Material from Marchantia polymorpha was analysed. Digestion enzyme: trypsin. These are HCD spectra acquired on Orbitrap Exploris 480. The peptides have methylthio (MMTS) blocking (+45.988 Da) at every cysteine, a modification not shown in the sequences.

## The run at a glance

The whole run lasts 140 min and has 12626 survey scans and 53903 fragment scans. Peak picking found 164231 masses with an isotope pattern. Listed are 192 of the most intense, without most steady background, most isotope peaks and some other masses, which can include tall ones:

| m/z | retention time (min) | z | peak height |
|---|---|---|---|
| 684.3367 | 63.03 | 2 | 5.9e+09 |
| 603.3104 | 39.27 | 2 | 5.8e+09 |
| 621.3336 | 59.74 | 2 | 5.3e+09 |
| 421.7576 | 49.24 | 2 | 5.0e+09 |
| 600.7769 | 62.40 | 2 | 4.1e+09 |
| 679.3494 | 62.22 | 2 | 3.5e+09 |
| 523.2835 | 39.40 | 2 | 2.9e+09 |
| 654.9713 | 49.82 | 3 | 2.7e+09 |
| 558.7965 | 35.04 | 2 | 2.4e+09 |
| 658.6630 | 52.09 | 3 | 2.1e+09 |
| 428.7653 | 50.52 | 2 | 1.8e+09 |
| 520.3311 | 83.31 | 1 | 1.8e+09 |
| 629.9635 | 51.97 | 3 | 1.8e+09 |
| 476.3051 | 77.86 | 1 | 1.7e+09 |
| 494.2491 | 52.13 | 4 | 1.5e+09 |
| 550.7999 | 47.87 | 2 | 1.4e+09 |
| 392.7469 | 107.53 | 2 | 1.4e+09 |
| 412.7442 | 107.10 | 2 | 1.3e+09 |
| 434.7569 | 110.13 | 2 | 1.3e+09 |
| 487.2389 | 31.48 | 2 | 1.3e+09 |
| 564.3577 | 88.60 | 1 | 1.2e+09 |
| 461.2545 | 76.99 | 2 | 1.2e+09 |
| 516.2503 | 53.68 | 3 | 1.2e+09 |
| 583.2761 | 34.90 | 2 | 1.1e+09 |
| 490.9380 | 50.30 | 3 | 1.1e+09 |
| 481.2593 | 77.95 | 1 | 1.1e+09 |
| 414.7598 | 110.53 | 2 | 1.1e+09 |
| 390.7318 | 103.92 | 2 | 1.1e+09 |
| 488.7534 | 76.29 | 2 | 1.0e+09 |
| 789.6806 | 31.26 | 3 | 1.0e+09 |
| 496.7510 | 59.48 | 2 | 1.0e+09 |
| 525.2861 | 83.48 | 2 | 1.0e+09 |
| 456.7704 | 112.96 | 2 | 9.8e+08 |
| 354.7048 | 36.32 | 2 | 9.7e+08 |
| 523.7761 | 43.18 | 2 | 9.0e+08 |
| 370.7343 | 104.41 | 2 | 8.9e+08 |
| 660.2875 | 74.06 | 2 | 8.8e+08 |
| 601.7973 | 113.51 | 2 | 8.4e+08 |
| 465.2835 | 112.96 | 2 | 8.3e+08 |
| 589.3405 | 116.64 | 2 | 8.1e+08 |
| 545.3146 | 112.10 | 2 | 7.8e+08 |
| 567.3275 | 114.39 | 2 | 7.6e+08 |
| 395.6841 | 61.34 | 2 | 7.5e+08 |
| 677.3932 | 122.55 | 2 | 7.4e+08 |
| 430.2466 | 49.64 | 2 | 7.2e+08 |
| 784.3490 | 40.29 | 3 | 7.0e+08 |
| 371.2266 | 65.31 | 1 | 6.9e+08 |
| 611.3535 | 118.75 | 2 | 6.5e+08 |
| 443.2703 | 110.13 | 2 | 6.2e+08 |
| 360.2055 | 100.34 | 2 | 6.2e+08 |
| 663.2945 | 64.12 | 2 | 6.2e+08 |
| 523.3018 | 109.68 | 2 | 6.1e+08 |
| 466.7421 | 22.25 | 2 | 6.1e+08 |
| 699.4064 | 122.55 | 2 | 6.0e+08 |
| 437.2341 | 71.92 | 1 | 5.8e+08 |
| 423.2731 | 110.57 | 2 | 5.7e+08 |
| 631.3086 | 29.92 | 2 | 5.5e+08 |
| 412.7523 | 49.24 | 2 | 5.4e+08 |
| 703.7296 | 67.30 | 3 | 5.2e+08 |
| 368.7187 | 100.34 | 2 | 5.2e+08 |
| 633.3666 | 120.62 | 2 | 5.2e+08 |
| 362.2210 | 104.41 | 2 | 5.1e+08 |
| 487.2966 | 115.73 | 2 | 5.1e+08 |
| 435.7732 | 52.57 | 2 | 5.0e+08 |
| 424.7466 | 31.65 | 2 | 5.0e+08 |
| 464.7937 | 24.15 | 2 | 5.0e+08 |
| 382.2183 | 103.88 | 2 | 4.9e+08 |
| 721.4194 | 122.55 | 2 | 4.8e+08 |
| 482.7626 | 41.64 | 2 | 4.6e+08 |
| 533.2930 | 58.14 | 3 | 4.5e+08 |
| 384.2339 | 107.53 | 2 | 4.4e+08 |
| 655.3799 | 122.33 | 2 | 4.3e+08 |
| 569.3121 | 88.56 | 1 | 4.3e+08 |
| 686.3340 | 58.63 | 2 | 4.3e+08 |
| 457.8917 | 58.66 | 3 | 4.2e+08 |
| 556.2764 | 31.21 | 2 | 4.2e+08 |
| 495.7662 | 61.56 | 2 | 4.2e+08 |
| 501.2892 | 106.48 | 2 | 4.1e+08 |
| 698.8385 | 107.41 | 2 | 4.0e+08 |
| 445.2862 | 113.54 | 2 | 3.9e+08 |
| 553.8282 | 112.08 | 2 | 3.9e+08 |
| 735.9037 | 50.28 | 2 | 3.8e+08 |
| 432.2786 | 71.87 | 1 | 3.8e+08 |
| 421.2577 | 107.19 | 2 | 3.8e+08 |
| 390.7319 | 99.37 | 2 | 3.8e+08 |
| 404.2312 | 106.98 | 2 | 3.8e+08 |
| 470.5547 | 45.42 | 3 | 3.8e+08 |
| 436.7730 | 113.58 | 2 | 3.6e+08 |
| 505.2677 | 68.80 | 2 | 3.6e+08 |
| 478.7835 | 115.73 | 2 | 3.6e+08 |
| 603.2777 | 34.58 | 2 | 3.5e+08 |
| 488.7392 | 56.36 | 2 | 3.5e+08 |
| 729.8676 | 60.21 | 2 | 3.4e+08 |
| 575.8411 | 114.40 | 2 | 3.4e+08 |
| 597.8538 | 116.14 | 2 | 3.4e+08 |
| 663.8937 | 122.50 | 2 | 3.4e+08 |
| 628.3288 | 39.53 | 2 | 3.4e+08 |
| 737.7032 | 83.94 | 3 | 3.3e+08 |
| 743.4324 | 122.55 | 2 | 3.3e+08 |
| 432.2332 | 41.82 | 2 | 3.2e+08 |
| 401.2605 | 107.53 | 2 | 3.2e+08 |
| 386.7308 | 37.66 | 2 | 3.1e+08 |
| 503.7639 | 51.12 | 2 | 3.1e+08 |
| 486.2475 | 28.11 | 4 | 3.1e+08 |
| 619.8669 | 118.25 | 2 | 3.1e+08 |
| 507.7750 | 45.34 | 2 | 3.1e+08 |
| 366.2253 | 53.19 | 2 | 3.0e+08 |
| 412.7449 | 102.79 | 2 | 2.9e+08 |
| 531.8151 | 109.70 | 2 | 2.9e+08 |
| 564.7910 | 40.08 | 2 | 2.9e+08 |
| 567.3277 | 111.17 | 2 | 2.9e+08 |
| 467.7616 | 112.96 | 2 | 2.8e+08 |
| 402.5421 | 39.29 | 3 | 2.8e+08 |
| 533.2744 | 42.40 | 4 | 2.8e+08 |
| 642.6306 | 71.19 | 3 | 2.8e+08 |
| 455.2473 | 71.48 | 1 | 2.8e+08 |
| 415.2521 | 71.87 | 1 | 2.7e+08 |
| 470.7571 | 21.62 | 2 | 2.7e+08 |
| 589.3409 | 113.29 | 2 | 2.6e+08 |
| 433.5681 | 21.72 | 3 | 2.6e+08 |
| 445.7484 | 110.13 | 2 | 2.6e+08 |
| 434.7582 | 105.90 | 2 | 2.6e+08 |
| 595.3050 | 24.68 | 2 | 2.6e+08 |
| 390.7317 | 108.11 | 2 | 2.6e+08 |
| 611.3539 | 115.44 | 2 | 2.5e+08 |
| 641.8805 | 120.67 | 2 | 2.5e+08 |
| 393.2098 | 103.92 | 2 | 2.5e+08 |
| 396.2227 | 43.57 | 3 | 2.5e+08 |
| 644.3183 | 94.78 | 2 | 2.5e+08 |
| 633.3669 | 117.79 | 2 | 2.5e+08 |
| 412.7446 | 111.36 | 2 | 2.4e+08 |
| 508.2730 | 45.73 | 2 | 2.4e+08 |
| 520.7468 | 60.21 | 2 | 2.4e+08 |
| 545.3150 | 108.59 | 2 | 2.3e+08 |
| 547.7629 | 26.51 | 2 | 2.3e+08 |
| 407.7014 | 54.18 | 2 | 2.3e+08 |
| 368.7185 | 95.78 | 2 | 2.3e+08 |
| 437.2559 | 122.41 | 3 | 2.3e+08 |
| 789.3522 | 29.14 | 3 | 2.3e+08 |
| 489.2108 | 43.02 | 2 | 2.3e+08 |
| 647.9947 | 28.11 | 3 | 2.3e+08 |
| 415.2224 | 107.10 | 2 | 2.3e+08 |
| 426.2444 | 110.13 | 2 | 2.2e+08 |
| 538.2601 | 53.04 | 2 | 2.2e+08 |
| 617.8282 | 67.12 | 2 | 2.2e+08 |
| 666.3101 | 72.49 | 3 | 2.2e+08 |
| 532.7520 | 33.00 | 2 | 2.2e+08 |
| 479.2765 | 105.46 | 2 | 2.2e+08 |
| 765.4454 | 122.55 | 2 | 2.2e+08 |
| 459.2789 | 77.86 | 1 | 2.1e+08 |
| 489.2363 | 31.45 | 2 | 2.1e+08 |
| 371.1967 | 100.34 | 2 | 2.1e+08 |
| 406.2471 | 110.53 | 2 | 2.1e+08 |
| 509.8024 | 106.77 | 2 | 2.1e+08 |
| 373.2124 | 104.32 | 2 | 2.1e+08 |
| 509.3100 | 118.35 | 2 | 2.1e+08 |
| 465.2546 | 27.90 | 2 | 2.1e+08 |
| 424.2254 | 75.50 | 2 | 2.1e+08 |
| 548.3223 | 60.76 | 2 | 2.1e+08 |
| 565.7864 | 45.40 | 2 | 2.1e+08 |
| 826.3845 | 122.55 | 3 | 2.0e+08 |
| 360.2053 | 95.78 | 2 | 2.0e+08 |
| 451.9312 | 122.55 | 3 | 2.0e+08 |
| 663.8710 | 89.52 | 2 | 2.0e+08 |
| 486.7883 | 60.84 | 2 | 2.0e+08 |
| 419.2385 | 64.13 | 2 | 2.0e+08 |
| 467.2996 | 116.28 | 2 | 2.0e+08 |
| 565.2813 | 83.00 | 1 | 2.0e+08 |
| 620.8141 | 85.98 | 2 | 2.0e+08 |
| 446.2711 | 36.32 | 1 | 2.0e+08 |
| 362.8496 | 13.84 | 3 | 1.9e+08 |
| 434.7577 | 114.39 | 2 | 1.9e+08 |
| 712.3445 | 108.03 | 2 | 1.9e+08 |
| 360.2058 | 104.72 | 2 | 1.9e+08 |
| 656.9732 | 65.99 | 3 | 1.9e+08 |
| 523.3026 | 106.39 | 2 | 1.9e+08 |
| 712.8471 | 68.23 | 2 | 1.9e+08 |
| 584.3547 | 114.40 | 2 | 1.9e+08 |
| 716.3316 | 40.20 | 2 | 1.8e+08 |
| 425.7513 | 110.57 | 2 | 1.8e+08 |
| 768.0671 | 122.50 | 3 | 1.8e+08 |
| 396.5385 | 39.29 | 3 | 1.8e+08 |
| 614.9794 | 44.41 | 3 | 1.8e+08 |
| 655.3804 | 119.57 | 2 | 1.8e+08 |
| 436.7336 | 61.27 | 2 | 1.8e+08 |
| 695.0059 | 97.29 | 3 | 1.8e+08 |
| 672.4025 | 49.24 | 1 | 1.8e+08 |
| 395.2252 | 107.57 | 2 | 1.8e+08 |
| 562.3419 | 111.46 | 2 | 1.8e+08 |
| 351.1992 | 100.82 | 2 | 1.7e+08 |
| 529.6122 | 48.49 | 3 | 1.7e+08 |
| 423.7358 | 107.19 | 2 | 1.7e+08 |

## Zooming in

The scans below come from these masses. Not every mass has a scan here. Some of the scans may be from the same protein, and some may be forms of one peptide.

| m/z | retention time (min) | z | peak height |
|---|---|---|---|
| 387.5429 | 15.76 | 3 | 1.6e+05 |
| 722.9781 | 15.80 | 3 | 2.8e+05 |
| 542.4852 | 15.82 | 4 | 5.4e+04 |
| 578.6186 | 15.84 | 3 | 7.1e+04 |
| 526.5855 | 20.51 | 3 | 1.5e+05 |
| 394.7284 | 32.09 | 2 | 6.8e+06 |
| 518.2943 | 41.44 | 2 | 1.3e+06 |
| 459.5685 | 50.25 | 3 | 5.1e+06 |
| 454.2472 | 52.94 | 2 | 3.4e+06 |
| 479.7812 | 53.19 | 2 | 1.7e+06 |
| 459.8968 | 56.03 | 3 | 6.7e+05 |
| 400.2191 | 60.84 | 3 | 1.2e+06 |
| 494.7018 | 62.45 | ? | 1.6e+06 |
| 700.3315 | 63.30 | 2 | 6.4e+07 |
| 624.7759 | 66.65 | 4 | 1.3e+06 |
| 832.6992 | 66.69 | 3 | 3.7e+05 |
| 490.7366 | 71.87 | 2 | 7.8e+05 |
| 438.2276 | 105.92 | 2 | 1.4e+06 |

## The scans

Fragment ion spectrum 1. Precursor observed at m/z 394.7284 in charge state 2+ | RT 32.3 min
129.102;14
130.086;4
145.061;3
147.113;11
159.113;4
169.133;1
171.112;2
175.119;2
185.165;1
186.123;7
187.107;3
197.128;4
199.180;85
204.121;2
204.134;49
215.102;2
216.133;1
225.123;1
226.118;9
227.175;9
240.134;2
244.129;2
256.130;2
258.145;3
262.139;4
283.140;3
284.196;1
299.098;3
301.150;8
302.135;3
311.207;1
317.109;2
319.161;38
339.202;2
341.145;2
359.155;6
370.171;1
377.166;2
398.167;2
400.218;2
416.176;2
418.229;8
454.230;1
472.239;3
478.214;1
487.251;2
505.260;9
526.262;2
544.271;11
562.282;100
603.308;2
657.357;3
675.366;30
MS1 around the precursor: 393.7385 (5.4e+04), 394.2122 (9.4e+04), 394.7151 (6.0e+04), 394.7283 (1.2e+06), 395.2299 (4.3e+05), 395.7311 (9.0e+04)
Possible peptides:
1. IIGSVDGK (0.99)
Peak labels:
y6	562.282
a2	199.180
y2	204.134
y3	319.161
y7	675.366
y1-H2O	129.102
y6-H2O	544.271
y1	147.113
b2	227.175
y5	505.260
y4	418.229
y3-H2O	301.150
y2-H2O	186.123
internal GSVD	359.155
y1-NH3	130.086
internal IGS	258.145
y3-NH3	302.135
internal GS	145.061
y2-NH3	187.107
y7-H2O	657.357
y4-H2O	400.218
internal VD	215.102
y5-H2O++	244.129
y5-H2O	487.251
internal IG	171.112
internal IGS-H2O	240.134
b3	284.196

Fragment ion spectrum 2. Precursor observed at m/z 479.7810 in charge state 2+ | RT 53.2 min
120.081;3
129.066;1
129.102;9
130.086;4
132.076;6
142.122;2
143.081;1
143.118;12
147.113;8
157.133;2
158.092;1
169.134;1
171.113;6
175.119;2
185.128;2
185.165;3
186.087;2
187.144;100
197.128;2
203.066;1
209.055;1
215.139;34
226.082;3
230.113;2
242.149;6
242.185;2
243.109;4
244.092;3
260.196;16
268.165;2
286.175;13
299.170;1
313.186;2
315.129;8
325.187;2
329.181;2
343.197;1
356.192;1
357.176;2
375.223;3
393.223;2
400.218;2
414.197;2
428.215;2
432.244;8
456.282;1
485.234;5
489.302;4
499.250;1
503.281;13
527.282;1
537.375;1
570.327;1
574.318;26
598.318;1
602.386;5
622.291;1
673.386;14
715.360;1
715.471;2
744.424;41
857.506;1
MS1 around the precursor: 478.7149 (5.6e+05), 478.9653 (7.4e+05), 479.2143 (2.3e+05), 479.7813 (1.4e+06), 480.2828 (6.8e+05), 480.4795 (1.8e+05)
Possible peptides:
1. TLAVAAGDLK (0.99)
Peak labels:
a2	187.144
y8	744.424
b2	215.139
y6	574.318
y2	260.196
y7	673.386
y5	503.281
b3	286.175
internal AV-CO	143.118
y1-H2O	129.102
internal AAGD	315.129
y1	147.113
y4	432.244
internal AV	171.113
internal AVA	242.149
y1-NH3	130.086
internal AGD	244.092
y3	375.223
b3-H2O	268.165
internal LA	185.128
internal AGDL	357.176
internal LA-CO	157.133
b2-H2O	197.128
internal AVAA	313.186
y2-H2O	242.185
internal VAAG	299.170
y9	857.506
internal AA	143.081
internal AG	129.066
b5	456.282

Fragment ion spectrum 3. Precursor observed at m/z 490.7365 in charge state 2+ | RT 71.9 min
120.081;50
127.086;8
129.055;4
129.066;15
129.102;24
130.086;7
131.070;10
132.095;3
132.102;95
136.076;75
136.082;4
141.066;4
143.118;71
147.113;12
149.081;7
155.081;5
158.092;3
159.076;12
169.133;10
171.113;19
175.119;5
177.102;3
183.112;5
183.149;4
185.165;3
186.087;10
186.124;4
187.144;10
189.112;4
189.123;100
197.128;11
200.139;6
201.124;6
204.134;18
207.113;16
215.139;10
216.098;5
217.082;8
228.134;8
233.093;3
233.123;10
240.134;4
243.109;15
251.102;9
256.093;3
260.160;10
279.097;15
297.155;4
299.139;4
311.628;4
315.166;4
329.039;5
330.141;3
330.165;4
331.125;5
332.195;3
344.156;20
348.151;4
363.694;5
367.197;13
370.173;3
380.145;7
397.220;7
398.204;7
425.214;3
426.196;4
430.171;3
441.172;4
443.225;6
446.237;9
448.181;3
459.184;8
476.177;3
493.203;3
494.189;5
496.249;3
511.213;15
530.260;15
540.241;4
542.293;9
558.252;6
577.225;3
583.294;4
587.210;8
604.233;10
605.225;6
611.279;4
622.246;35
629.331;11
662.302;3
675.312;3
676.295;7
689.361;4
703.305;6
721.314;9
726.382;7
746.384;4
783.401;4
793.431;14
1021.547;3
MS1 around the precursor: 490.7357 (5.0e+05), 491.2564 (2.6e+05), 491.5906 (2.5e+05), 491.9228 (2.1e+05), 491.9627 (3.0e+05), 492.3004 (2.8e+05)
Possible peptides:
1. YDTGGQVAGL (0.99)
Peak labels:
y2	189.123
y1	132.102
immonium Y	136.076
b6	622.246
internal TGGQ	344.156
y2-H2O	171.113
b2	279.097
internal GGQ	243.109
b6-H2O	604.233
y3	260.160
a2	251.102
b7	721.314
internal VAG	228.134
b3	380.145
b7-H2O	703.305
b6-NH3	605.225
b5	494.189
internal TGG	216.098
internal DTGG	331.125
b5-H2O	476.177

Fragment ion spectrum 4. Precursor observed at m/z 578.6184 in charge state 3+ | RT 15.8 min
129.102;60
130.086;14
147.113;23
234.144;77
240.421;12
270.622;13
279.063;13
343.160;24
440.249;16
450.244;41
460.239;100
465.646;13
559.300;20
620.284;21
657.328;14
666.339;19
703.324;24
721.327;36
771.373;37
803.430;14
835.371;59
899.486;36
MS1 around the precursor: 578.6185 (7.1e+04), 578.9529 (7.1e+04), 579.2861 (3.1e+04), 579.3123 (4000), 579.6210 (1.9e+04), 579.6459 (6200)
Possible peptides:
1. RAM(ox)GSTTNPDKVPESK (0.90)
Peak labels:
y4	460.239
y2	234.144
y1-H2O	129.102
b8	835.371
y8++	450.244
b8-CH4SO	771.373
b7	721.327
y8	899.486
b7-H2O	703.324
y1	147.113
b6	620.284
internal PDKV	440.249
b7-CH4SO	657.328
y1-NH3	130.086

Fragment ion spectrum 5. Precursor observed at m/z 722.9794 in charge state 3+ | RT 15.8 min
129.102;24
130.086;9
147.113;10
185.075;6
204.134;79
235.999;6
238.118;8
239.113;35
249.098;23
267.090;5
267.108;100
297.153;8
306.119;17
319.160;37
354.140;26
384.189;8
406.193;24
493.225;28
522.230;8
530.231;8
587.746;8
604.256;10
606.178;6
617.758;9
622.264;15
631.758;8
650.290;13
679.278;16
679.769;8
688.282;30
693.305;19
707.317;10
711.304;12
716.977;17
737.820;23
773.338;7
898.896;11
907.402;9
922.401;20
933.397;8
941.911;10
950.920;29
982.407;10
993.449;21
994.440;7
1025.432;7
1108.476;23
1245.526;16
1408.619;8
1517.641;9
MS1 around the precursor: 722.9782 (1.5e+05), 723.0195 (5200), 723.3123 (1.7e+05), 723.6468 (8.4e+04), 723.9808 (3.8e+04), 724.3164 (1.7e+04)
Possible peptides:
1. HESPAQGSQHDSNVAESSN(deam)GK (0.99)
Peak labels:
b2	267.108
y2	204.134
y3	319.160
a2	239.113
b13++	688.282
y19++	950.920
y5	493.225
b3	354.140
y4	406.193
y1-H2O	129.102
b14++	737.820
y11	1108.476
b2-H2O	249.098
y10	993.449
b9	922.401
y7	693.305
prec-H2O+++	716.977
y12	1245.526
b13-H2O++	679.278
y6	622.264
b6	650.290
y18-NH3++	898.896
y1	147.113
b7	707.317
y6-H2O	604.256
b19++	982.407
y19-H2O++	941.911
y18++	907.402
y15	1517.641
y1-NH3	130.086
internal SPAQ	384.189
internal PAQ	297.153
b11++	587.746
b5	522.230
b10++	530.231
b13-NH3++	679.769
b15++	773.338

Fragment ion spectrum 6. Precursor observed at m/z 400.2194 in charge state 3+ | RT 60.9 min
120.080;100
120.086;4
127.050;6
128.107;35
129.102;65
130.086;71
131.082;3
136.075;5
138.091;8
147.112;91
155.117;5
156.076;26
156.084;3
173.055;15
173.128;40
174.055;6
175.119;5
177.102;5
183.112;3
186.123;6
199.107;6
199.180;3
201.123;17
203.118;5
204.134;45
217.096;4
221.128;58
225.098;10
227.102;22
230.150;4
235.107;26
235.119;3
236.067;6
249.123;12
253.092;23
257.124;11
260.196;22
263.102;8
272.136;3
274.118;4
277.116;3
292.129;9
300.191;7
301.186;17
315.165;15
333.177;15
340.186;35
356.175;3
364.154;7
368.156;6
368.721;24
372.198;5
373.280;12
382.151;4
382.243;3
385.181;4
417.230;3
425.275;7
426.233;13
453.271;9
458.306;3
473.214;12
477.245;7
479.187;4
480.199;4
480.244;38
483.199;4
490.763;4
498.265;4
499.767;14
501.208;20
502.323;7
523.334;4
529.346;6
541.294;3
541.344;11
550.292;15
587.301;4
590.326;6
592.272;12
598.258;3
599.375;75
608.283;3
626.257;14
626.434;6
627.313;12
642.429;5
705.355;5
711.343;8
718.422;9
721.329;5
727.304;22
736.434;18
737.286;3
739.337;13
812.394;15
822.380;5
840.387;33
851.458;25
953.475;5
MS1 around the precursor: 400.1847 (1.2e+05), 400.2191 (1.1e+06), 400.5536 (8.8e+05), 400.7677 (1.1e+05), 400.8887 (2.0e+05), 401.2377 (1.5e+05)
Possible peptides:
1. VTFDHPELIK (0.99)
Peak labels:
immonium F	120.080
y1	147.112
y5	599.375
y1-NH3	130.086
y1-H2O	129.102
a2	173.128
internal PEL	340.186
y7	851.458
y6++	368.721
y2	260.196
internal TFDH	501.208
y6	736.434
b2	201.123
y9++	550.292
y8++	499.767
y7++	426.233
y3	373.280
y6-H2O	718.422
internal PELI	453.271
y4	502.323
y5++	300.191
internal HPEL	477.245
internal DHPE	479.187
y8-H2O++	490.763
b2-H2O	183.112
y7-H2O++	417.230

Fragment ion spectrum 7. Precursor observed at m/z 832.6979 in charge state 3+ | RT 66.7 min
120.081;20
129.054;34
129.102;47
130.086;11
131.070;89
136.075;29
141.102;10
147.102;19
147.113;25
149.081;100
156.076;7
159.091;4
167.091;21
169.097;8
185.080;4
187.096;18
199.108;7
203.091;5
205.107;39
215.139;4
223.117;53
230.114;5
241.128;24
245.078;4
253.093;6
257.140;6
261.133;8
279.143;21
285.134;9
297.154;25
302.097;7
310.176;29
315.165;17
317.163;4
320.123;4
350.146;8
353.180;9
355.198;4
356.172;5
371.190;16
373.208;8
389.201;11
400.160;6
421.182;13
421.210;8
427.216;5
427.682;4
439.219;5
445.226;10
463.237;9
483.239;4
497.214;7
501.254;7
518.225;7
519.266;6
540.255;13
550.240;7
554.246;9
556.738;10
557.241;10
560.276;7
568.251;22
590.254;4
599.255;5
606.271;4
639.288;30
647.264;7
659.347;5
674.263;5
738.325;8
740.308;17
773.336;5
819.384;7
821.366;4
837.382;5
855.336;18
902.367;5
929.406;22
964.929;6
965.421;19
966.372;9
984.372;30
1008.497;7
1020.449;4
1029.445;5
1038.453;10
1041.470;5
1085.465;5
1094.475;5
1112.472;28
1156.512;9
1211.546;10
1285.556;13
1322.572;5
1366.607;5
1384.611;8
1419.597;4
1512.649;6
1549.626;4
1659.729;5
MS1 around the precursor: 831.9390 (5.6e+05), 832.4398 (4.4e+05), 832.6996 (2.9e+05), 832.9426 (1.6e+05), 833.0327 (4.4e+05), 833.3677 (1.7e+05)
Possible peptides:
1. APDHFAPTFGDEVKEDGEDEYK (0.99)
Peak labels:
y1-H2O	129.102
b6	639.288
y8	984.372
y2	310.176
immonium Y	136.075
y9	1112.472
y1	147.113
y16++	929.406
b5	568.251
immonium F	120.081
y7	855.336
y6	740.308
b12	1285.556
a5	540.255
b4	421.182
y1-NH3	130.086
a2	141.102
y10	1211.546
y9++ 13C	557.241
y9++	556.738
y18++	1038.453
b11	1156.512
y8-H2O	966.372
y4	554.246
b13	1384.611
y3-H2O	421.210
b2	169.097
y19+++	738.325
internal PDH	350.146
b8-H2O	819.384
internal PDHF	497.214
internal PTFGDE	647.264
b5-H2O	550.240
internal GDE	302.097
internal PTFGD	518.225
y13	1512.649
y17++	964.929
internal DHF	400.160
y3	439.219
b8	837.382
y11-H2O	1322.572
y14	1659.729
internal HFA	356.172
b10	1041.470
b13-H2O	1366.607
y9-H2O	1094.475
b20-NH3++	1085.465
b19++	1029.445
y10++	606.271
internal FGD	320.123
b15++	821.366
b19-H2O++	1020.449

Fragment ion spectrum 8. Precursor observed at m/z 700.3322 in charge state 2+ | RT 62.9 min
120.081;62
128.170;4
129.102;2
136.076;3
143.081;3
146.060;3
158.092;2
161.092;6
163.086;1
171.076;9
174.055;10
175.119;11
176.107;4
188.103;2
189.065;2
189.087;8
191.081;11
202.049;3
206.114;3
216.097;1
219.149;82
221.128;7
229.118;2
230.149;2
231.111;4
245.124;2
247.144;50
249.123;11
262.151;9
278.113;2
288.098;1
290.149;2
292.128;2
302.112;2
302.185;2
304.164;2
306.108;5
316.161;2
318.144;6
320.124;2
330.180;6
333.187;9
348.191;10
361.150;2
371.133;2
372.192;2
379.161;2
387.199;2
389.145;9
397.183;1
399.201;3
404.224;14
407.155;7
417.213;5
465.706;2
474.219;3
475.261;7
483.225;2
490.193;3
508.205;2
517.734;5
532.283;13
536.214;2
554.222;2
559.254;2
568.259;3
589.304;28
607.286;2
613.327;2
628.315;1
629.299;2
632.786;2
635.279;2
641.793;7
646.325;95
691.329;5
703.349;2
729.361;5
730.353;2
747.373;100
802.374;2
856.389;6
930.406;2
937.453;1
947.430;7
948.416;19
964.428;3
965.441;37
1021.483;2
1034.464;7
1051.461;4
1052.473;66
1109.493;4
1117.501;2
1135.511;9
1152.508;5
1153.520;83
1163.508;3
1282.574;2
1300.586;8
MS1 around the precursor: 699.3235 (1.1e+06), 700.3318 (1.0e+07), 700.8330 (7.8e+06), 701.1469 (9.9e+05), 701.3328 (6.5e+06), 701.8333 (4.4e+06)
Possible peptides: no peptide assigned

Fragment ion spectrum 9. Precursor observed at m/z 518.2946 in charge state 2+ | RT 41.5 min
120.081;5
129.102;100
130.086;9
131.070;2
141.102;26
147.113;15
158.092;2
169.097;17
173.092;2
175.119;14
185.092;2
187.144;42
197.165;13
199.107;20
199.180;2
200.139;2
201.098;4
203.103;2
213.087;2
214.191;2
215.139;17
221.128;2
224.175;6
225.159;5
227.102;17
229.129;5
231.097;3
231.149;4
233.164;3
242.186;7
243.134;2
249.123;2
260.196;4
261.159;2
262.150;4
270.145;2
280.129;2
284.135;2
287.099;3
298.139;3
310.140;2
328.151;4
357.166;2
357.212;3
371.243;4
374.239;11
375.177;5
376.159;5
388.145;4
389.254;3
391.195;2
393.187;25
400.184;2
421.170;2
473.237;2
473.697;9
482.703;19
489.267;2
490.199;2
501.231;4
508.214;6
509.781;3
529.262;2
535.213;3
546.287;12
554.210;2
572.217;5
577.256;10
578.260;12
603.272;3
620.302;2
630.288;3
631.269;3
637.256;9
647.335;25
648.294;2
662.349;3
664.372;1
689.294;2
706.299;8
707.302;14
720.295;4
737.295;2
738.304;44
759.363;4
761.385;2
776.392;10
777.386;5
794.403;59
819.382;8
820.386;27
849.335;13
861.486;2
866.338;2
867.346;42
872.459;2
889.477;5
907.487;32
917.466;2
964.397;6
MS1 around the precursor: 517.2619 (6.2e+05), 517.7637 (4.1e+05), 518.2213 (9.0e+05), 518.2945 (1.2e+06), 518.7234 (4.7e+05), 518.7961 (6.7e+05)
Possible peptides:
1. KLFTGDNLK (0.99)
Peak labels:
y1-H2O	129.102
y7	794.403
y8	907.487
y6	647.335
y1	147.113
y5	546.287
y3	374.239
b7	776.392
y1-NH3	130.086
b2	242.186
b2-H2O	224.175
b2-NH3	225.159
immonium F	120.081
b8	889.477
b7-NH3	759.363
y2	260.196
b3-H2O	371.243
internal TGDN	388.145
internal GDN	287.099
y3-NH3	357.212
b6	662.349
prec-NH3++	509.781
b3	389.254
internal FTGD	421.170
a2	214.191
internal GDNL	400.184
a8	861.486
y4	489.267
y5-NH3	529.262
Probable second peptide in the scan: TLLEGEESR, charge 2, m/z 517.26; its peaks: y1 175.119, b2 215.139, y2 262.150, y3 391.195, y5 577.256, y6 706.299, y7 819.382

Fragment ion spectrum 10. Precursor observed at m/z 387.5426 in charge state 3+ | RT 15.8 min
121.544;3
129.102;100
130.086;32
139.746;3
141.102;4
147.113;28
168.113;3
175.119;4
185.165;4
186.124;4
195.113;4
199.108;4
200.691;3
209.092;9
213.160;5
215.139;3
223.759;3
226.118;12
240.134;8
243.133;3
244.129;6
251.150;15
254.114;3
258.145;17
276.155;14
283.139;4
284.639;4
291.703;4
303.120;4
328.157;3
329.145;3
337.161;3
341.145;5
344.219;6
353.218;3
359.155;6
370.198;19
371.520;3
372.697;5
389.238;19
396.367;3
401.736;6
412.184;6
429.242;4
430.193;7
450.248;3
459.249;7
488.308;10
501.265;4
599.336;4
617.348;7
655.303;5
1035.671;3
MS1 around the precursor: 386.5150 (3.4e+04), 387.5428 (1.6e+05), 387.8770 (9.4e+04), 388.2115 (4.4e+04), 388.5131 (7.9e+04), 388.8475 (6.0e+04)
Possible peptides:
1. DKDGKEVLEK (0.99)
Peak labels:
y1-H2O	129.102
y1-NH3	130.086
y1	147.113
y3	389.238
y2-H2O	258.145
y2	276.155
b2-H2O	226.118
y4	488.308
internal DGKE	430.193
y5	617.348
y8++	459.249
b3	359.155
b2	244.129
y7++	401.736
internal VL	213.160
b6-H2O	655.303
b3-H2O	341.145
internal KDGK	429.242
internal GK	186.124
y5-H2O	599.336
internal VL-CO	185.165
internal LE	243.133
b6++	337.161
internal LE-CO	215.139
y8-H2O++	450.248
b6-H2O++	328.157

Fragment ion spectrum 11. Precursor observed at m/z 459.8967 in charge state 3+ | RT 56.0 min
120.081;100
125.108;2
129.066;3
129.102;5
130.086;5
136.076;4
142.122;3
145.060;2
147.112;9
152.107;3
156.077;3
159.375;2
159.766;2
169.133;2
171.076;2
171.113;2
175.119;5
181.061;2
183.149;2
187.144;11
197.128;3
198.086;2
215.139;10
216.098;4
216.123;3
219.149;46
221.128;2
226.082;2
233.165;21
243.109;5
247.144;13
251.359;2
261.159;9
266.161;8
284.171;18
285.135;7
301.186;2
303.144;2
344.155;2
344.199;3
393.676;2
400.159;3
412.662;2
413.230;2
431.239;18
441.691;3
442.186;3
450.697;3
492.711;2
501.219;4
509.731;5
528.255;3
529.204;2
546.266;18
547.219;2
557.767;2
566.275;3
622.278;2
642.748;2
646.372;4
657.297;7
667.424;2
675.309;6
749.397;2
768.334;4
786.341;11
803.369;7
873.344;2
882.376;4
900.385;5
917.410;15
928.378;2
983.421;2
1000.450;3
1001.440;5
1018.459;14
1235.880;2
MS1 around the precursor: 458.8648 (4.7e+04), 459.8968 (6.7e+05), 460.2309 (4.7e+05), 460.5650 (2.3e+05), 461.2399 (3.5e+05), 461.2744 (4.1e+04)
Possible peptides:
1. VFLTNQEN(deam)FHK (0.99)
Peak labels:
immonium F	120.081
a2	219.149
internal FL-CO	233.165
y2	284.171
y4	546.266
y3	431.239
y7	917.410
y8	1018.459
b2	247.144
internal LT-CO	187.144
y6-NH3	786.341
internal LT	215.139
internal FL	261.159
y1	147.112
y2-H2O	266.161
internal FH	285.135
y5-H2O	657.297
y6	803.369
y5	675.309
y1-NH3	130.086
y8-NH3	1001.440
y1-H2O	129.102
y8++	509.731
y7-NH3	900.385
internal NQ	243.109
internal TN	216.098
y8-NH3++	501.219
y8-H2O	1000.450
y4-H2O	528.255
internal LT-H2O	197.128
y7-NH3++	450.697
y9++	566.275
internal N(deam)FH	400.159
y3++	216.123
y3-H2O	413.230
internal TN-H2O	198.086
y9-NH3++	557.767
y6-NH3++	393.676
internal EN(deam)FH	529.204
internal TNQ	344.155

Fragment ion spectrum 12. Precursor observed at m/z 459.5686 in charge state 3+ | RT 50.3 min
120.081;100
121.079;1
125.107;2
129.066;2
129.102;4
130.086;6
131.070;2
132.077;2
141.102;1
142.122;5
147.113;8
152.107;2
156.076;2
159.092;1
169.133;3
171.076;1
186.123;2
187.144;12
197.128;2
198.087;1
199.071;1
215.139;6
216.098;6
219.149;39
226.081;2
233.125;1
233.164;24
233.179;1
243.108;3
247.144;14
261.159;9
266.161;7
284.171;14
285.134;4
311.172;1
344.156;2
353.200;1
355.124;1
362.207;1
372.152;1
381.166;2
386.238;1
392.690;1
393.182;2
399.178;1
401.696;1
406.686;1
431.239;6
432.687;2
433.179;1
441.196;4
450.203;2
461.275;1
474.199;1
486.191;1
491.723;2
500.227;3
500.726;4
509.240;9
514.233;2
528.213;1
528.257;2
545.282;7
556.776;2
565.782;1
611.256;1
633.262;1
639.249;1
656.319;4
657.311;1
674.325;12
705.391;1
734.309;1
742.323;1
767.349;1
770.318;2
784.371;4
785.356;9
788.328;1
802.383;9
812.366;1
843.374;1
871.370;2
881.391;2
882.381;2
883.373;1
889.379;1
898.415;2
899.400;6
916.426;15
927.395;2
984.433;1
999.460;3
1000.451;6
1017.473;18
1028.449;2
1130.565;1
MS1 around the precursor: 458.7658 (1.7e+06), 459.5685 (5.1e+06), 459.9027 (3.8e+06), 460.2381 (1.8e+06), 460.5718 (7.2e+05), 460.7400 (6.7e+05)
Relative to scan 11, the neutral mass is about 0.98 Da lighter. Recurring here: scan 11's b2, y1, y2 and y3. Shifted by that mass: scan 11's y4 to 545.282, y5 to 674.325, y6 to 802.383, y7 to 916.426, y8 to 1017.473.
Possible peptides:
1. VFLTNQENFHK (0.99)
Peak labels:
immonium F	120.081
a2	219.149
internal FL-CO	233.164
y8	1017.473
y7	916.426
y2	284.171
b2	247.144
y5	674.325
internal LT-CO	187.144
internal FL	261.159
y6-NH3	785.356
y6	802.383
y8++	509.240
y1	147.113
y2-H2O	266.161
y4	545.282
y8-NH3	1000.451
y3	431.239
internal LT	215.139
internal TN	216.098
y1-NH3	130.086
y7-NH3	899.400
y5-H2O	656.319
y8-NH3++	500.726
y1-H2O	129.102
y6-H2O	784.371
internal FH	285.134
internal NQ	243.108
y8-H2O	999.460
y7-NH3++	450.203
internal TNQ	344.156
internal LT-H2O	197.128
y9-H2O++	556.776
y7-H2O	898.415
y6-NH3++	393.182
y4-NH3	528.257
internal NQE	372.152
internal TN-H2O	198.087
y9	1130.565
y9++	565.782
y6++	401.696
internal FLT	362.207
internal NQEN	486.191
b4	461.275
y6-H2O++	392.690
internal NFH	399.178

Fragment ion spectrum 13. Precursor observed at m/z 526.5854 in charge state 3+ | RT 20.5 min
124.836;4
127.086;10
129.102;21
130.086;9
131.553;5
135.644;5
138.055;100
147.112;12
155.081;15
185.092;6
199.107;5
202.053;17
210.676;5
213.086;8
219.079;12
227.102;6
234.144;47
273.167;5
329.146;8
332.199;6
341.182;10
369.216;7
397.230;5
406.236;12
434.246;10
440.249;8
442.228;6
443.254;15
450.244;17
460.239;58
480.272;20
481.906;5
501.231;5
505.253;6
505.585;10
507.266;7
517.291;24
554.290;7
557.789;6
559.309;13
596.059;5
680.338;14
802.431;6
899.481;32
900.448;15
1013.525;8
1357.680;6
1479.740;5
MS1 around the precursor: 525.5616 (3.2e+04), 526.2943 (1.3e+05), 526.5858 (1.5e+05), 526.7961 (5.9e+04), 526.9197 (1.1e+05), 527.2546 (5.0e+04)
Relative to scan 4, this peptide measures about 156.10 Da lighter. The peaks in common include scan 4's y1, y2, y4, y8 and y8++.
Possible peptides:
1. AM(ox)GSTTNPDKVPESK (0.99)
Peak labels:
y4	460.239
y2	234.144
y8	899.481
y1-H2O	129.102
y8++	450.244
b2-CH4SO	155.081
y13++	680.338
y5	559.309
y1	147.112
b2	219.079
prec-CH4SO+++ 13C	505.585
internal PDK	341.182
y1-NH3	130.086
internal PDKV	440.249
y9	1013.525
y9++	507.266
y7	802.431
y4-H2O	442.228
prec-CH4SO+++	505.253
y10++	557.789
b6-CH4SO	501.231

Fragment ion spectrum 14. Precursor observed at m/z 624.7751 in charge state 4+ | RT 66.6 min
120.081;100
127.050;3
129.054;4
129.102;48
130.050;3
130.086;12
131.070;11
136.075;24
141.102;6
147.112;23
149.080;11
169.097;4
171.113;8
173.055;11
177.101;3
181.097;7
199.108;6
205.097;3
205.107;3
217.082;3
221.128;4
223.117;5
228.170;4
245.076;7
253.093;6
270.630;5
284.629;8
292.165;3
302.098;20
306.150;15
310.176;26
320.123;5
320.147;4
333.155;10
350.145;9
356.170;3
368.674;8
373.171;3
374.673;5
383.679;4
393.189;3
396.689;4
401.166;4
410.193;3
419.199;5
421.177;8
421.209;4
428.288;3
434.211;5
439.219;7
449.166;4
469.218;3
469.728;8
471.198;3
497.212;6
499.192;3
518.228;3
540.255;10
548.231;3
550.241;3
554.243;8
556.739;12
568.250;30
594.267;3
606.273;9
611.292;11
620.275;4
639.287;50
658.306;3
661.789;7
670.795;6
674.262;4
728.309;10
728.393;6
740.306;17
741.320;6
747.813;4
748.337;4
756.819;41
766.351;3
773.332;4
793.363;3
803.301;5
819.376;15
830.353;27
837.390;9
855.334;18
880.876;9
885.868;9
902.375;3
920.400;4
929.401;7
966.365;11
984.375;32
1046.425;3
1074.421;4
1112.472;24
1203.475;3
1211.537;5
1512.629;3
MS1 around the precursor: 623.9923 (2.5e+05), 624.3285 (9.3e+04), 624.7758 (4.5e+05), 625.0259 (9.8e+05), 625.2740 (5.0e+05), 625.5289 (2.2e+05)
Same neutral mass as scan 7, in a different charge state and at about the same time. Recurring here: that scan's y7, y8, y9, y9++, y10, y10++, y13 and y16++.
Possible peptides:
1. APDHFAPTFGDEVKEDGEDEYK (0.99)
Peak labels:
immonium F	120.081
b6	639.287
y1-H2O	129.102
y13++	756.819
y8	984.375
b5	568.250
y14++	830.353
y2	310.176
immonium Y	136.075
y9	1112.472
y1	147.112
internal GDE	302.098
y7	855.334
y6	740.306
b8-H2O	819.376
y1-NH3	130.086
y9++	556.739
y8-H2O	966.365
internal GD	173.055
a6	611.292
a5	540.255
y12++	728.309
b8	837.390
y10++	606.273
y15++	880.876
internal PDH	350.145
y4	554.243
b4	421.177
b7++	368.674
b5++	284.629
internal PT-CO	171.113
internal DE	245.076
y16++	929.401
y11-H2O++	661.789
y3	439.219
internal PT-H2O	181.097
y11++	670.795
internal PDHF	497.212
a2	141.102
internal DH	253.093
internal PT	199.108
y10	1211.537
internal FGD	320.123
b8++	419.199
internal GDEV	401.166
y3-H2O	421.209
b2	169.097
internal VK	228.170
y13-H2O++	747.813
internal FGDE	449.166
b6++	320.147
y16-H2O++	920.400
prec-H2O++++	620.275
internal DE-CO	217.082
y2-H2O	292.165
y13	1512.629
internal KED	373.171
a4	393.189
b5-H2O	550.241
b8-H2O++	410.193
internal HFA	356.170
internal DHFA	471.198
y9-NH3++	548.231
internal FG	205.097
internal FG-CO	177.101

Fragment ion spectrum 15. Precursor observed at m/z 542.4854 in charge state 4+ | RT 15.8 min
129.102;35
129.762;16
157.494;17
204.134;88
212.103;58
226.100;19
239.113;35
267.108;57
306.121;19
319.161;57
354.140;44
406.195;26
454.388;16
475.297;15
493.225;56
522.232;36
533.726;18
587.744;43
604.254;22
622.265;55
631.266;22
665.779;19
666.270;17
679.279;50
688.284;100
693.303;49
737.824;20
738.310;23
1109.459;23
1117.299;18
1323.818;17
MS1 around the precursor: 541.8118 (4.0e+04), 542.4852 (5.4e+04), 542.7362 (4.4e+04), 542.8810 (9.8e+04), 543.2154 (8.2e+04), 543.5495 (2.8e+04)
Same neutral mass as scan 5, in a different charge state and at about the same time. The peaks in common include that scan's b13++, b14++, y2, y3, y4, y5, y6 and y7.
Possible peptides:
1. HESPAQGSQHDSNVAESSN(deam)GK (0.98)
Peak labels:
b13++	688.284
y2	204.134
b2	267.108
y3	319.161
y5	493.225
y6	622.265
b13-H2O++	679.279
y7	693.303
b3	354.140
b11++	587.744
b5	522.232
a2	239.113
y1-H2O	129.102
y4	406.195
y6-H2O	604.254
b12++	631.266
b14++	737.824
b4++	226.100

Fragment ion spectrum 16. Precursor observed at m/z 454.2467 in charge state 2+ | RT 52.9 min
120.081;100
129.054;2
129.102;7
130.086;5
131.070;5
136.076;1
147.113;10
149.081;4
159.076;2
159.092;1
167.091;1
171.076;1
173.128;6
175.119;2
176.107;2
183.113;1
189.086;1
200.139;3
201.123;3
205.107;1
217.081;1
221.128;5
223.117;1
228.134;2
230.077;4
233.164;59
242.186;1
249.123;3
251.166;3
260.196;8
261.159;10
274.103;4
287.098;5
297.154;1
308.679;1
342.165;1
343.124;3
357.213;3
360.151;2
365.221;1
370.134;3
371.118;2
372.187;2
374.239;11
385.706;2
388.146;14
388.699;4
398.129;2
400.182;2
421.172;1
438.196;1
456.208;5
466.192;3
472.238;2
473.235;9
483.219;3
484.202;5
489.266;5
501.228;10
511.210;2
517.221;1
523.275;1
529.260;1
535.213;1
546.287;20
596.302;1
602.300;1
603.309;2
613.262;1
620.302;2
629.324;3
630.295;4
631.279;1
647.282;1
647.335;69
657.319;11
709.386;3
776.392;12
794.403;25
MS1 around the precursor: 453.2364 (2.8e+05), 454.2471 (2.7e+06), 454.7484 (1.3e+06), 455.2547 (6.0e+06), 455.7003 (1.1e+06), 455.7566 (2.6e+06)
Against scan 9, the neutral mass is about 128.10 Da lighter. Shared peaks include scan 9's y1, y2, y3, y4, y5, y6 and y7. Moved by the same mass: scan 9's b3 to 261.159 (b2 here).
Possible peptides:
1. LFTGDNLK (0.99)
Peak labels:
immonium F	120.081
y6	647.335
a2	233.164
y7	794.403
y5	546.287
internal TGDN	388.146
y7-H2O	776.392
y3	374.239
b2	261.159
y1	147.113
y2	260.196
y1-H2O	129.102
internal GDN	287.098
internal FT-CO	221.128
y1-NH3	130.086
y4	489.266
y7-H2O++	388.699
internal TGD	274.103
internal DN	230.077
y3-NH3	357.213
y6-H2O	629.324
internal FT	249.123
internal NL-CO	200.139
y4-NH3	472.238
internal TG	159.076
internal GDNL	400.182
internal NL	228.134
y5-NH3	529.260
y2-H2O	242.186
internal FTGD	421.172

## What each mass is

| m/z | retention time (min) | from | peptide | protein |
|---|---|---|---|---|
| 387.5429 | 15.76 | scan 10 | DKDGKEVLEK | Clathrin light chain (A0A176VMV7) |
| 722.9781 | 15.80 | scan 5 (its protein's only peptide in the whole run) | HESPAQGSQHDSNVAESSN(deam)GK | Uncharacterized protein (A0A176WLW9) (rests on one peptide) |
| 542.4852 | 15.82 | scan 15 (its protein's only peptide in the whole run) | HESPAQGSQHDSNVAESSN(deam)GK | Uncharacterized protein (A0A176WLW9) (rests on one peptide) |
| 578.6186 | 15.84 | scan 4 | RAM(ox)GSTTNPDKVPESK | Protein kinase domain-containing protein (A0A176W1K6) |
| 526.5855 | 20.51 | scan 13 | AM(ox)GSTTNPDKVPESK | Protein kinase domain-containing protein (A0A176W1K6) |
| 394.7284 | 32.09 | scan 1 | IIGSVDGK | Uncharacterized protein (A0A176VTT0) |
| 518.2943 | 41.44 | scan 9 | KLFTGDNLK | Uncharacterized protein (A0A176VTT0) |
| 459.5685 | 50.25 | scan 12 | VFLTNQENFHK | Clathrin light chain (A0A176VMV7) |
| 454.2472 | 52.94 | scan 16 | LFTGDNLK | Uncharacterized protein (A0A176VTT0) |
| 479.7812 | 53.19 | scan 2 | TLAVAAGDLK | Uncharacterized protein (A0A176VTT0) |
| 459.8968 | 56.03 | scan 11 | VFLTNQEN(deam)FHK | Clathrin light chain (A0A176VMV7) |
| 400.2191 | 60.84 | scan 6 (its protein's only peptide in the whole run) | VTFDHPELIK | Uncharacterized protein (A0A176WIN3) (rests on one peptide) |
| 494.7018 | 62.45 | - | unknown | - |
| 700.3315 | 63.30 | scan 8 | unknown | - |
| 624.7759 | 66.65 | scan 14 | APDHFAPTFGDEVKEDGEDEYK | Clathrin light chain (A0A176VMV7) |
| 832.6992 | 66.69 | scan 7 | APDHFAPTFGDEVKEDGEDEYK | Clathrin light chain (A0A176VMV7) |
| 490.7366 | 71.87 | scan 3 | YDTGGQVAGL | Uncharacterized protein (A0A176VTT0) |
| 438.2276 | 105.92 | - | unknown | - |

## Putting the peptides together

- Scans 1, 2, 3, 9 and 16: 5 peptides of Uncharacterized protein (AXG93_3340s1180, A0A176VTT0). These scans cover residues 27-46, 288-296 and 322-329 of its 346 residues.
- Scans 4 and 13: 2 peptides of Protein kinase domain-containing protein (AXG93_815s1020, A0A176W1K6). These scans cover residues 305-320 of its 822 residues.
- Scans 7, 10, 11, 12 and 14: 3 peptides of Clathrin light chain (AXG93_3661s1410, A0A176VMV7). These scans cover residues 47-68, 221-231 and 324-333 of its 388 residues.